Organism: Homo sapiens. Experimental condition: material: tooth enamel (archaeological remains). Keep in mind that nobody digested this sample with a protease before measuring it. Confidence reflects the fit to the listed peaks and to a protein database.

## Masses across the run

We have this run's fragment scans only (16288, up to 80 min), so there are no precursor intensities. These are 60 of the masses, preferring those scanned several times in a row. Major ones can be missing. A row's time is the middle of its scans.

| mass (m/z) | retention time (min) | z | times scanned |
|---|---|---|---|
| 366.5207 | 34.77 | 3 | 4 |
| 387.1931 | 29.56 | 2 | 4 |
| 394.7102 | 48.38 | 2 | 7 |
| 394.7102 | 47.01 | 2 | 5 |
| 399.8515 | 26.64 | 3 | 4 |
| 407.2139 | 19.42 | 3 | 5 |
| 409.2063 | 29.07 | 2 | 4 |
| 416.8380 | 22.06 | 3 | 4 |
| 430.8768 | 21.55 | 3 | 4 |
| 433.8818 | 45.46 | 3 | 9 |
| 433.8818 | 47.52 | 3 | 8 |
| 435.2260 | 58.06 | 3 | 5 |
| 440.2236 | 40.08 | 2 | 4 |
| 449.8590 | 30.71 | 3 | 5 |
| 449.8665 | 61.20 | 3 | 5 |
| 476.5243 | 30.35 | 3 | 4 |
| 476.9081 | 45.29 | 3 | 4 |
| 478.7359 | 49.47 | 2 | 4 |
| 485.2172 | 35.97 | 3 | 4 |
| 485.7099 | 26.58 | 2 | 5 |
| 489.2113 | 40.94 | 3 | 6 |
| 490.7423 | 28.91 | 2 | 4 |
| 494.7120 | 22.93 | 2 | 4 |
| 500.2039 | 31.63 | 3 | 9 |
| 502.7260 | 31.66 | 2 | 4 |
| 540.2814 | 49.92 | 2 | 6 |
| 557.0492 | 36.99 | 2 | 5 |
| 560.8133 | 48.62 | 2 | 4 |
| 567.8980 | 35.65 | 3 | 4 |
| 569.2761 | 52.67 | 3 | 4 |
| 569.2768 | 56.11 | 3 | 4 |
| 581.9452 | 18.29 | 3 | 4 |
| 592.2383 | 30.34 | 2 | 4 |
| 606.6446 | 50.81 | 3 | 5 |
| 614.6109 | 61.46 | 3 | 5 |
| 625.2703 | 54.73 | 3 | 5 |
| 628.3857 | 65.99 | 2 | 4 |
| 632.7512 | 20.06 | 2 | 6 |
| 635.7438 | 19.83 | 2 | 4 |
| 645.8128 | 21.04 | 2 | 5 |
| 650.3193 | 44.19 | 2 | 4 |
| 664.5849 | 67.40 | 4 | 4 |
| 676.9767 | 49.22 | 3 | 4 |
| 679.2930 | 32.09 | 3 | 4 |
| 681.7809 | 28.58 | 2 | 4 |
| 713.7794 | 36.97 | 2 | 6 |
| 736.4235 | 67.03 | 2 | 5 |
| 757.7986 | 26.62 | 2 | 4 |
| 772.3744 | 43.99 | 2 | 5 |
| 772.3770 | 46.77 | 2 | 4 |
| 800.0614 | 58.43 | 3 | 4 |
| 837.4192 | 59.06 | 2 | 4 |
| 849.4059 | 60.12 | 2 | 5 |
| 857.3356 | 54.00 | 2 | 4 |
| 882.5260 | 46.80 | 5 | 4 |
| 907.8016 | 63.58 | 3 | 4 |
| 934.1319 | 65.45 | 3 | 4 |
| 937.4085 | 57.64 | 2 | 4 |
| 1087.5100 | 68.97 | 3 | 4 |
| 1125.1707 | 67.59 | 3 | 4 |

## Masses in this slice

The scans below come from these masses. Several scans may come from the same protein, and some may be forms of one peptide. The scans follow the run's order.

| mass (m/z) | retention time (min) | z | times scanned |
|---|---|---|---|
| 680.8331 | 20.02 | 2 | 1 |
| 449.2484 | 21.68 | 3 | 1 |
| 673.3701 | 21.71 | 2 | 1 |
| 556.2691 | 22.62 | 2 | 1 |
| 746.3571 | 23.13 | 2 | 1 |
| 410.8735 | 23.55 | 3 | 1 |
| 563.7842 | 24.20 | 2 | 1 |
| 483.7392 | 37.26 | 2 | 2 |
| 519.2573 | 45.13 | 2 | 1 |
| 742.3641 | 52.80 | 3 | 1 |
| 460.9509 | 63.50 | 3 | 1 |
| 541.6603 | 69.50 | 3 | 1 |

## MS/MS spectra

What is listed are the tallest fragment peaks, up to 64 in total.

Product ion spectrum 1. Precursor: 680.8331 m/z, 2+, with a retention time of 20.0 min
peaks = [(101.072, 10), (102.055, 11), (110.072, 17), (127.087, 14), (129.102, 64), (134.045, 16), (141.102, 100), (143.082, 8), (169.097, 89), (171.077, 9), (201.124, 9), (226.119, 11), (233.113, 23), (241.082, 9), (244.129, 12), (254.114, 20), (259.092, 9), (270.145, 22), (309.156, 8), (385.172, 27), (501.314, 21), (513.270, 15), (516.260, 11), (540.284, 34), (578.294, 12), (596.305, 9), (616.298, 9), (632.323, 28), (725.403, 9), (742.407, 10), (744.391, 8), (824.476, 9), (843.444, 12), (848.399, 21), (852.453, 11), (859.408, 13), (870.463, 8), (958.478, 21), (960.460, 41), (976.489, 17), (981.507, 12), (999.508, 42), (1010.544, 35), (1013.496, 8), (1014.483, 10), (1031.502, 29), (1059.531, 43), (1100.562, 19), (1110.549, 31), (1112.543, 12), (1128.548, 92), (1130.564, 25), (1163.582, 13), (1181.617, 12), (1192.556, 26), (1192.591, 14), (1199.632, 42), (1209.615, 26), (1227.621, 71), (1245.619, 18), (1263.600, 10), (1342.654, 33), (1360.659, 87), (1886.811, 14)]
Fragment assignments:
* 141.102 = a2
* 1128.548 = b10
* 169.097 = b2
* 1360.659 = p
* 1227.621 = b11
* 999.508 = b9
* 1199.632 = a11
* 1110.549 = b10-H2O
* 385.172 = b4
* 1209.615 = b11-H2O
* 1192.556 = y10
* 233.113 = y2
* 270.145 = b3
* 848.399 = y7
* 958.478 = y8-H2O
* 1100.562 = a10
* 976.489 = y8
* 134.045 = y1
* 513.270 = b5
* 981.507 = b9-H2O
* 244.129 = int. DK
* 102.055 = imm. E
* 852.453 = b8-H2O
* 1263.600 = y11
* 742.407 = b7
* 101.072 = imm. Q
* 241.082 = int. EE-H2O
* 259.092 = int. EE
* 596.305 = b6-H2O
* 870.463 = b8
Assignment: PATDKTKQEEVD, confident

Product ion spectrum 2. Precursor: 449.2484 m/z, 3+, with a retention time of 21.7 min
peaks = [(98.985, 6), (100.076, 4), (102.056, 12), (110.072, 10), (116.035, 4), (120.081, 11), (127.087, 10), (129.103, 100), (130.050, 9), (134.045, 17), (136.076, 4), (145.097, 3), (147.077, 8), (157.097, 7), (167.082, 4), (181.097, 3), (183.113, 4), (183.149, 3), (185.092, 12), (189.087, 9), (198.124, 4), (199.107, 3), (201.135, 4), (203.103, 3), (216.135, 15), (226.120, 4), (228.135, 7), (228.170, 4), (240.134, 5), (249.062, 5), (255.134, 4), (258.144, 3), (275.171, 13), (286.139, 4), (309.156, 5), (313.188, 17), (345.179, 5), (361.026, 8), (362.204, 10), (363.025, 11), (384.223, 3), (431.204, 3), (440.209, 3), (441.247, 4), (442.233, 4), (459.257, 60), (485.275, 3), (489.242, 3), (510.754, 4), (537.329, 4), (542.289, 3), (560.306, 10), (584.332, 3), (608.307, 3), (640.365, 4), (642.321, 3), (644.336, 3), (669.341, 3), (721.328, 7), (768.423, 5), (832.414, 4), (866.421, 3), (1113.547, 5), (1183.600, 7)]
Fragment assignments:
* 459.257 = y4
* 313.188 = int. PSK
* 275.171 = y2
* 102.056 = imm. E
* 560.306 = y5
* 362.204 = y3
* 130.050 = y1-NH3
* 147.077 = y1
* 228.135 = int. AGV
* 345.179 = y3-NH3
* 768.423 = b8-H2O
* 441.247 = y4-H2O
* 228.170 = b2
* 442.233 = y4-NH3
* 286.139 = int. GVE
* 542.289 = y5-H2O
* 258.144 = y2-NH3
Assignment: VKAGVETTTPSKQ, confident

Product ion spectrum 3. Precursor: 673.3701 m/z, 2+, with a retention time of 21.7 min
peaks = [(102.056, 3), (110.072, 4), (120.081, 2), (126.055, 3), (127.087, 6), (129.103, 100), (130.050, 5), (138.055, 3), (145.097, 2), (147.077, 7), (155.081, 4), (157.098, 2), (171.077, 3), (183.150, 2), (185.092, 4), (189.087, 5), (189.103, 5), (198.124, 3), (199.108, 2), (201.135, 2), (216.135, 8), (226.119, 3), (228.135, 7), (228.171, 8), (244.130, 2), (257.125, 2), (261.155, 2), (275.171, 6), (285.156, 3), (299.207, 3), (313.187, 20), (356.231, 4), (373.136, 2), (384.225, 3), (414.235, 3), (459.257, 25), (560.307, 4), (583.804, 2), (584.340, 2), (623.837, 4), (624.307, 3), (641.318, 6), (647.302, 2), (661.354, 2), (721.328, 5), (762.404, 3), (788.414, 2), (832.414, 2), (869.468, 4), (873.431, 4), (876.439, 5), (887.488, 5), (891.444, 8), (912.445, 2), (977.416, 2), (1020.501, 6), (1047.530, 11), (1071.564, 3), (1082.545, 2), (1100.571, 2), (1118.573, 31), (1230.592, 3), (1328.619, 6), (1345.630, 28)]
The same neutral mass as scan 2, in a different charge state and at about the same time. The peaks in common include that scan's b2, y1, y2, y4 and y5.
Fragment assignments:
* 1118.573 = y11
* 459.257 = y4
* 313.187 = int. PSK
* 1047.530 = y10
* 891.444 = y8
* 228.171 = b2
* 228.135 = int. AGV
* 147.077 = y1
* 275.171 = y2
* 130.050 = y1-NH3
* 887.488 = b9
* 560.307 = y5
* 869.468 = b9-H2O
* 873.431 = y8-H2O
* 623.837 = y12^2
* 356.231 = b4
* 102.056 = imm. E
* 762.404 = y7
* 299.207 = b3
* 414.235 = int. TPSK
* 1071.564 = b11
* 584.340 = b6
* 661.354 = y6
* 1100.571 = y11-H2O
Assignment: VKAGVETTTPSKQ, confident

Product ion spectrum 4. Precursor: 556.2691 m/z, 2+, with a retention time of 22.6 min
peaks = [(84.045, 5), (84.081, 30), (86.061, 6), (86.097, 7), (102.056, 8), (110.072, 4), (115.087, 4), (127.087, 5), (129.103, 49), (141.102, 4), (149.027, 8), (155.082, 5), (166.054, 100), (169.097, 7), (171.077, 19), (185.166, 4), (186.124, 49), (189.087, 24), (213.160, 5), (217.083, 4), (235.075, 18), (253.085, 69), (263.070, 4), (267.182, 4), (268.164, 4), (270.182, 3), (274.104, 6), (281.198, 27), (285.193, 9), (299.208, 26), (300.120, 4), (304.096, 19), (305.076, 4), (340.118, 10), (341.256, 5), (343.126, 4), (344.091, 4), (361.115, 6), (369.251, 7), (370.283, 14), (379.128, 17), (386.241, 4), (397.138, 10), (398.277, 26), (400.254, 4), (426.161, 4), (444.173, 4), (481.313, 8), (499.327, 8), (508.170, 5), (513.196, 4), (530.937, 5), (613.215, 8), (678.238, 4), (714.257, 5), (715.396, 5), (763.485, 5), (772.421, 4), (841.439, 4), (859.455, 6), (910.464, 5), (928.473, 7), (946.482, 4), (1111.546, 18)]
Fragment assignments:
* 166.054 = y1
* 253.085 = y2
* 186.124 = b2
* 84.081 = imm. K-NH3
* 281.198 = b3-H2O
* 299.208 = b3
* 398.277 = b4
* 189.087 = y2-CH4SO
* 235.075 = y2-H2O
* 379.128 = y4-H2O
* 370.283 = a4
* 340.118 = y3
* 397.138 = y4
* 102.056 = imm. E
* 613.215 = y6
* 481.313 = b5-H2O
* 499.327 = b5
* 169.097 = b2-NH3
* 86.097 = imm. L/I
* 928.473 = b10-H2O
* 859.455 = b9
* 274.104 = int. SEG
* 715.396 = b7
* 84.045 = imm. E-H2O
* 714.257 = y7
* 341.256 = int. KIV
* 213.160 = int. IV
* 508.170 = y5-H2O
* 946.482 = b10
* 772.421 = b8
* 185.166 = int. IV-CO
* 841.439 = b9-H2O
* 217.083 = int. SE
Assignment: GKIVTSEGSSM(ox), confident

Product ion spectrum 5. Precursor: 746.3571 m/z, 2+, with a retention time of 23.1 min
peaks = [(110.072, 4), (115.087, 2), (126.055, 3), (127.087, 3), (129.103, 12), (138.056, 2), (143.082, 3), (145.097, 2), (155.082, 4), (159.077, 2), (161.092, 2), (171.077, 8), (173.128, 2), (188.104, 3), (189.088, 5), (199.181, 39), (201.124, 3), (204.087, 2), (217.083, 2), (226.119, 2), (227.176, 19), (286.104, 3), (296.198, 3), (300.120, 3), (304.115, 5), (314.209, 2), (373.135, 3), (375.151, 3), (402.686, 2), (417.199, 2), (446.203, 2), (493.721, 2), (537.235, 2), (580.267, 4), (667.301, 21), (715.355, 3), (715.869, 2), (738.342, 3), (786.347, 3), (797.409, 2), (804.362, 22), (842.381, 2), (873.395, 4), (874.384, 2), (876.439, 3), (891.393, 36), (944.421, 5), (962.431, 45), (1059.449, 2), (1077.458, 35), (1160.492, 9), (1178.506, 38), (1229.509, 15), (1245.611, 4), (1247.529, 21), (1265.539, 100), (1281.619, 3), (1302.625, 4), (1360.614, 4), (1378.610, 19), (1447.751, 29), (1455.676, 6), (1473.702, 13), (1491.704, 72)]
Fragment assignments:
* 1265.539 = y13
* 1491.704 = p
* 962.431 = y10
* 199.181 = a2
* 1178.506 = y12
* 891.393 = y9
* 1077.458 = y11
* 804.362 = y8
* 667.301 = y7
* 1247.529 = y13-H2O
* 227.176 = b2
* 1160.492 = y12-H2O
* 171.077 = int. ST-H2O
* 189.088 = int. ST
* 304.115 = int. STD
* 944.421 = y10-H2O
* 1360.614 = y14-H2O
* 110.072 = imm. H
* 580.267 = y6
* 286.104 = int. STD-H2O
* 201.124 = int. LS
* 296.198 = b3-H2O
* 375.151 = int. STDA
* 1281.619 = b13-H2O
* 786.347 = y8-H2O
* 1059.449 = y11-H2O
* 314.209 = b3
* 161.092 = int. ST-CO
* 217.083 = int. TD
* 402.686 = y8^2
* 159.077 = int. AS
* 446.203 = y9^2
* 173.128 = int. LS-CO
* 417.199 = int. LSTD
Assignment: LLSTDASHSRGSSSS, confident

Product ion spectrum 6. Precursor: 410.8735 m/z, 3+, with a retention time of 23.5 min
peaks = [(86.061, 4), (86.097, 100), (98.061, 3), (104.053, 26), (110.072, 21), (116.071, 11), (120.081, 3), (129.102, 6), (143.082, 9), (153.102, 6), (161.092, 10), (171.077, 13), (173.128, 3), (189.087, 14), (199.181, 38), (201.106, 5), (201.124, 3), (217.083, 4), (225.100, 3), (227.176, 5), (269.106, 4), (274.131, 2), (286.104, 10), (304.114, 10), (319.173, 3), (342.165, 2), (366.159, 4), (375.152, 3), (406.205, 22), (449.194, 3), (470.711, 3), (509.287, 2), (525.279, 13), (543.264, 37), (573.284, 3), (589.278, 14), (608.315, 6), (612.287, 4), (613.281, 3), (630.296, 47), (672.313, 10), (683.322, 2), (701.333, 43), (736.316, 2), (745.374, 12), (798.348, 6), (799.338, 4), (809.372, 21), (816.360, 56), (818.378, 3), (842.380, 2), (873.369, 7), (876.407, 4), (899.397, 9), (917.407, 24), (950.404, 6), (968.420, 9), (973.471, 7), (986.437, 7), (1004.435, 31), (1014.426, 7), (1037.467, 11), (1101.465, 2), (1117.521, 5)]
Relative to scan 5, the neutral mass is about 261.10 Da lighter. The peaks in common include scan 5's b2. Moved by the same mass: scan 5's y6 to 319.173 (y3 here), y7 to 406.205 (y4 here), y8 to 543.264 (y5 here), y9 to 630.296 (y6 here), y10 to 701.333 (y7 here).
Fragment assignments:
* 86.097 = imm. L/I
* 816.360 = y8
* 630.296 = y6
* 701.333 = y7
* 199.181 = a2
* 543.264 = y5
* 1004.435 = y10
* 917.407 = y9
* 406.205 = y4
* 110.072 = imm. H
* 189.087 = int. ST
* 171.077 = int. ST-H2O
* 286.104 = int. STD-H2O
* 304.114 = int. STD
* 161.092 = int. ST-CO
* 899.397 = y9-H2O
* 986.437 = y10-H2O
* 798.348 = y8-H2O
* 227.176 = b2
* 1117.521 = y11
* 612.287 = y6-H2O
* 799.338 = y8-NH3
* 217.083 = int. TD
* 173.128 = int. LS-CO
* 201.124 = int. LS
* 319.173 = y3
* 375.152 = int. STDA
* 225.100 = int. SH
* 342.165 = y7-H2O^2
* 683.322 = y7-H2O
Assignment: LLSTDASHSRGS, confident

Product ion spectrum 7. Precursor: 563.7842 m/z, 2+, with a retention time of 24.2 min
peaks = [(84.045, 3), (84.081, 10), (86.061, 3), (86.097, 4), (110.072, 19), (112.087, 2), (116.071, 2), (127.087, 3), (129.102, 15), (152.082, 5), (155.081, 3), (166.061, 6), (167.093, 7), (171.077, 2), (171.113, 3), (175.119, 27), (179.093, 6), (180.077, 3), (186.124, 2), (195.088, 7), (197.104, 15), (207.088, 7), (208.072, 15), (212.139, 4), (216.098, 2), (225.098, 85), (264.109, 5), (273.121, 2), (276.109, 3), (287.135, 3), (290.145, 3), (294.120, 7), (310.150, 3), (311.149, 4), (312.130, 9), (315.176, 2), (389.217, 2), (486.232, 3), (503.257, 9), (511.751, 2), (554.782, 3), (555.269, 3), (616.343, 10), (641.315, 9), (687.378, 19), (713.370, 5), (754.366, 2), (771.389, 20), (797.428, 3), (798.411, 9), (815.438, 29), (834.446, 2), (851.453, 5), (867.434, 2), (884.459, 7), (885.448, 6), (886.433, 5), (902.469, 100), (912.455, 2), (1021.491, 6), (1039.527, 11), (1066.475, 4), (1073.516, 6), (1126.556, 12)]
Fragment assignments:
* 902.469 = y8
* 225.098 = b2
* 815.438 = y7
* 175.119 = y1
* 687.378 = y6
* 110.072 = imm. H
* 197.104 = a2
* 1126.556 = p
* 1039.527 = y9
* 616.343 = y5
* 798.411 = y7-NH3
* 312.130 = b3
* 503.257 = y4
* 294.120 = b3-H2O
* 884.459 = y8-H2O
* 207.088 = b2-H2O
* 885.448 = y8-NH3
* 86.097 = imm. L/I
* 797.428 = y7-H2O
* 555.269 = p-NH3^2
* 287.135 = int. SQA
* 554.782 = p-H2O^2
* 486.232 = y4-NH3
* 84.045 = imm. Q-NH3
* 290.145 = y2
* 389.217 = y3
* 216.098 = int. SQ
* 112.087 = imm. R-NH3
* 511.751 = y9-NH3^2
* 273.121 = y2-NH3
Assignment: SHSQAINVDR, confident

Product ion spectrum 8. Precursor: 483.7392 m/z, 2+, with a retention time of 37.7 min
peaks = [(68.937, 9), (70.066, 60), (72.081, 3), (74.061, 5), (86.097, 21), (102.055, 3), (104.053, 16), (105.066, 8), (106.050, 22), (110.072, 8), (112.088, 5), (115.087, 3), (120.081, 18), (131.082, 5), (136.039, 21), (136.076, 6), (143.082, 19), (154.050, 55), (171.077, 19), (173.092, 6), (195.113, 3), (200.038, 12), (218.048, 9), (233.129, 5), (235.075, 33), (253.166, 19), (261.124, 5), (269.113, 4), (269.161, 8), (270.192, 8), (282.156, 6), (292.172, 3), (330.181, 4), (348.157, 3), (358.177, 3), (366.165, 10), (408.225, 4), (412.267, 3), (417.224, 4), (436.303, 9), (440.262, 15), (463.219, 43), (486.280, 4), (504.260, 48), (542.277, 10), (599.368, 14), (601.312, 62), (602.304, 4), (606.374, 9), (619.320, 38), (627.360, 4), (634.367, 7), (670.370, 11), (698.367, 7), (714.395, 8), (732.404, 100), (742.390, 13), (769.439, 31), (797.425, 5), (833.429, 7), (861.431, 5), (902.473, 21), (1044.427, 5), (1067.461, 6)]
Fragment assignments:
* 732.404 = y6
* 601.312 = b5
* 70.066 = imm. P
* 504.260 = b4
* 463.219 = y4
* 619.320 = y5
* 235.075 = b2
* 106.050 = y1
* 86.097 = imm. L/I
* 171.077 = b2-CH4SO
* 104.053 = imm. M
* 440.262 = b4-CH4SO
* 670.370 = a6
* 366.165 = y3
* 714.395 = y6-H2O
* 270.192 = int. IR
* 833.429 = a7
* 634.367 = b6-CH4SO
* 698.367 = b6
* 136.076 = imm. Y
* 233.129 = int. PY-CO
* 797.425 = b7-CH4SO
* 861.431 = b7
* 112.088 = imm. R-NH3
* 261.124 = int. PY
* 269.113 = y2
* 358.177 = int. PPY
* 348.157 = b3
* 195.113 = int. PP
Assignment: SM(ox)IRPPYS, confident

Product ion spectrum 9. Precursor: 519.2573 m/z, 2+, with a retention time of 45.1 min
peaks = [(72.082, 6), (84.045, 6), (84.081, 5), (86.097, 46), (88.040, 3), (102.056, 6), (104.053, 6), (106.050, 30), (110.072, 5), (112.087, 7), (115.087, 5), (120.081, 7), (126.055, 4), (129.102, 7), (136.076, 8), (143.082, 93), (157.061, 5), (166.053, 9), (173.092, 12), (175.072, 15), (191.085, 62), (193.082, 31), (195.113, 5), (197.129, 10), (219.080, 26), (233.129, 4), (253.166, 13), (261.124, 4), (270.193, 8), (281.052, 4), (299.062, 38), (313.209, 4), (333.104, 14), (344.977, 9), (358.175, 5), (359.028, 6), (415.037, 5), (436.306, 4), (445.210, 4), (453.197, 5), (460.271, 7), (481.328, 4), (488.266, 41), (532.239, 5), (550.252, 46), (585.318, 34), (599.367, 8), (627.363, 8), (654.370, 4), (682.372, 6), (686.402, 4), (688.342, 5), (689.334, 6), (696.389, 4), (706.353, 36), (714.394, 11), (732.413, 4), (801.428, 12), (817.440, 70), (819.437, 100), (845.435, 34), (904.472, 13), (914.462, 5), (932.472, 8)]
Fragment assignments:
* 819.437 = y7
* 817.440 = a7
* 191.085 = a2
* 550.252 = y5
* 86.097 = imm. L/I
* 488.266 = b4
* 706.353 = y6
* 585.318 = b5
* 845.435 = b7
* 193.082 = y2
* 106.050 = y1
* 219.080 = b2
* 175.072 = y2-H2O
* 904.472 = a8
* 801.428 = y7-H2O
* 136.076 = imm. Y
* 932.472 = b8
* 270.193 = int. IR
* 112.087 = imm. R-NH3
* 460.271 = a4
* 682.372 = b6
* 104.053 = imm. M
* 532.239 = y5-H2O
* 688.342 = y6-H2O
* 195.113 = int. PP
* 358.175 = int. PPY
* 453.197 = y4
* 914.462 = b8-H2O
* 261.124 = int. PY
* 233.129 = int. PY-CO
* 445.210 = int. PPYS
* 88.040 = y1-H2O
Assignment: SMIRPPYSS, confident

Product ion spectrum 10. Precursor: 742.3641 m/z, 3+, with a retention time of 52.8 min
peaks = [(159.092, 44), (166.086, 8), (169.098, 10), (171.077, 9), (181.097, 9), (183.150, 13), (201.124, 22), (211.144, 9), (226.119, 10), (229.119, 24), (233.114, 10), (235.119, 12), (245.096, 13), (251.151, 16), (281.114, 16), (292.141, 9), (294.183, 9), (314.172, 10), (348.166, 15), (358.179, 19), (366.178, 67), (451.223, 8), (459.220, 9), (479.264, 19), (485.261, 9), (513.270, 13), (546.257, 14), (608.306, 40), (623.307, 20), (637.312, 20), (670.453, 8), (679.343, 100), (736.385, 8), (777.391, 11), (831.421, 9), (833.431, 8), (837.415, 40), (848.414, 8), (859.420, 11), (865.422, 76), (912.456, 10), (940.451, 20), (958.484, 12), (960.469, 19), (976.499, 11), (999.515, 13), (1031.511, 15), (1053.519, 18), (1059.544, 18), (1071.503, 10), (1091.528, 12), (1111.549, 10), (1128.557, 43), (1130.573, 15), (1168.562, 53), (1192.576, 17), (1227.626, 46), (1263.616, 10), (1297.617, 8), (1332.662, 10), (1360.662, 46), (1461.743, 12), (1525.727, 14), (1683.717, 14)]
Relative to scan 1, this peptide measures about 864.42 Da heavier. The peaks in common include scan 1's y2, y8, y10 and y11.
Fragment assignments:
* 679.343 = b6
* 865.422 = b7
* 366.178 = b3
* 1360.662 = y12
* 159.092 = imm. W
* 608.306 = b5
* 229.119 = b2
* 201.124 = a2
* 623.307 = y11-H2O^2
* 479.264 = b4
* 1192.576 = y10
* 251.151 = int. LH
* 348.166 = b3-H2O
* 513.270 = int. PATDK
* 1091.528 = y9
* 958.484 = y8-H2O
* 976.499 = y8
* 314.172 = int. LEA
* 1263.616 = y11
* 169.098 = int. PA
* 233.114 = y2
Assignment: DLHLEAWPATDKTKQEEVD, confident

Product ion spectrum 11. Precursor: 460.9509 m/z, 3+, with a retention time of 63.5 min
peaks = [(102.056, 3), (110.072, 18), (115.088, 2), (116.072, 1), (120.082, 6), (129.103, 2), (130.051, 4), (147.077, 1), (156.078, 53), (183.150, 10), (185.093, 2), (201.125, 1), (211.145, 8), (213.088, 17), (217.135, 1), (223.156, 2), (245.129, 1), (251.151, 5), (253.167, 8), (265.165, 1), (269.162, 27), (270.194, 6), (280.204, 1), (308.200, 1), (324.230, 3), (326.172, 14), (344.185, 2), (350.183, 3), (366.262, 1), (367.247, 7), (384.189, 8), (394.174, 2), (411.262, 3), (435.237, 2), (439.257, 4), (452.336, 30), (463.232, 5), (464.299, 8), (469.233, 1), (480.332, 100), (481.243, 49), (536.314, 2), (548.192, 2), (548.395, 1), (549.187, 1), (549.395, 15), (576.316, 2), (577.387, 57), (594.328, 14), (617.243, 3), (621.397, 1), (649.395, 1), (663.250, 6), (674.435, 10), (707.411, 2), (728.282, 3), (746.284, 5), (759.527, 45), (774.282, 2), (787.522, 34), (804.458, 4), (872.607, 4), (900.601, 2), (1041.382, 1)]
Fragment assignments:
* 480.332 = b4
* 577.387 = b5
* 156.078 = y1
* 481.243 = y4
* 759.527 = a7
* 787.522 = b7
* 452.336 = a4
* 269.162 = y2
* 110.072 = imm. H
* 213.088 = int. PD
* 326.172 = int. LPD
* 594.328 = y5
* 674.435 = b6
* 183.150 = int. PL-CO
* 211.145 = int. PL
* 464.299 = int. RPLP
* 384.189 = y3
* 253.167 = b2-NH3
* 367.247 = b3
* 270.194 = b2
* 251.151 = y2-H2O
* 463.232 = y4-H2O
* 804.458 = y7
* 872.607 = a8
* 439.257 = int. ILPD
* 324.230 = int. PIL
* 536.314 = int. PILPD
* 576.316 = y5-H2O
* 707.411 = y6
* 185.093 = int. PD-CO
* 900.601 = b8
* 649.395 = int. PILPDL
* 308.200 = int. PLP
Assignment: LRPLPPILPDLH, confident

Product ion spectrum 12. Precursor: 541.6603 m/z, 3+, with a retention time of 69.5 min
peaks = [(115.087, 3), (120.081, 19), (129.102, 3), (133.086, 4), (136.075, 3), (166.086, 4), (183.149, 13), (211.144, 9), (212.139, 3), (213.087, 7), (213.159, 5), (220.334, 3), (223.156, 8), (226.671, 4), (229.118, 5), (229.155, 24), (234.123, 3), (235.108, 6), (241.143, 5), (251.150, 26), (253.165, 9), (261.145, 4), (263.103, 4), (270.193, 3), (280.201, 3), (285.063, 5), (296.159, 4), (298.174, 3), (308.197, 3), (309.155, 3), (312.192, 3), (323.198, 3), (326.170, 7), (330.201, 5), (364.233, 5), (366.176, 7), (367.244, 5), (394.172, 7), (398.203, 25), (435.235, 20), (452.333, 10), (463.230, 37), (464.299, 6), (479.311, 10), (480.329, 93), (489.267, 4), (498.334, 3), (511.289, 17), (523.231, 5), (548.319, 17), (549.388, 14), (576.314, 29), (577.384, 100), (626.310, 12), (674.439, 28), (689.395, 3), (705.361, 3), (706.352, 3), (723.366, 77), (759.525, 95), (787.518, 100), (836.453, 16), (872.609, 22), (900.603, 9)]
Compared with scan 11, the neutral mass is about 242.13 Da heavier. The peaks in common include that scan's b2, b3, b4, b5, b6, b7 and b8. Shifted by that mass: that scan's y1 to 398.203 (y3 here), y2 to 511.289 (y4 here), y3 to 626.310 (y5 here), y4 to 723.366 (y6 here), y5 to 836.453 (y7 here).
Fragment assignments:
* 577.384 = b5
* 787.518 = b7
* 759.525 = a7
* 480.329 = b4
* 723.366 = y6
* 463.230 = int. PDLH
* 576.314 = int. PDLHL
* 674.439 = b6
* 251.150 = int. LH
* 398.203 = y3
* 872.609 = a8
* 511.289 = y4
* 836.453 = y7
* 549.388 = a5
* 183.149 = int. PL-CO
* 626.310 = y5
* 452.333 = a4
* 253.165 = b2-NH3
* 900.603 = b8
* 211.144 = int. PL
* 223.156 = int. LH-CO
* 213.087 = int. PD
* 366.176 = int. DLH
* 326.170 = int. LPD
* 464.299 = int. RPLP
* 367.244 = b3
* 364.233 = int. LHL
* 229.118 = int. DL
* 261.145 = y2
* 705.361 = y6-H2O
* 270.193 = b2
* 308.197 = int. PLP
Assignment: LRPLPPILPDLHLE, confident

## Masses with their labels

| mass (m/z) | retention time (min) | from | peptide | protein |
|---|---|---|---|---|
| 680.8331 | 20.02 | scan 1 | PATDKTKQEEVD | AMELY |
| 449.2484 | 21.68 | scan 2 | VKAGVETTTPSKQ | IGLC2 (or a close relative) |
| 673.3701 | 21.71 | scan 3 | VKAGVETTTPSKQ | IGLC2 (or a close relative) |
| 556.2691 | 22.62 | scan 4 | GKIVTSEGSSM(ox) | COL17A1 |
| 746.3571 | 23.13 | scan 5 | LLSTDASHSRGSSSS | COL17A1 |
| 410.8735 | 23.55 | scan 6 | LLSTDASHSRGS | COL17A1 |
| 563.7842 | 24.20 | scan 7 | SHSQAINVDR | AMELY |
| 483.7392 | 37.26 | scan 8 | SM(ox)IRPPYS | AMELY |
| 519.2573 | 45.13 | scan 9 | SMIRPPYSS | AMELY |
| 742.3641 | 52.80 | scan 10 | DLHLEAWPATDKTKQEEVD | AMELY |
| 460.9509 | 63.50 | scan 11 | LRPLPPILPDLH | AMELY |
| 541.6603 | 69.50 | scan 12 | LRPLPPILPDLHLE | AMELY |

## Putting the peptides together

- Scans 1, 7, 8, 9, 10, 11 and 12: 7 peptides of Amelogenin, Y isoform (AMELY, Q99218). These scans cover residues 36-45, 58-66 and 179-206 of its 206 residues.
- Scans 4, 5 and 6: 3 peptides of Collagen alpha-1(XVII) chain (COL17A1, Q9UMD9). These scans cover residues 806-816 and 1281-1295 of its 1497 residues.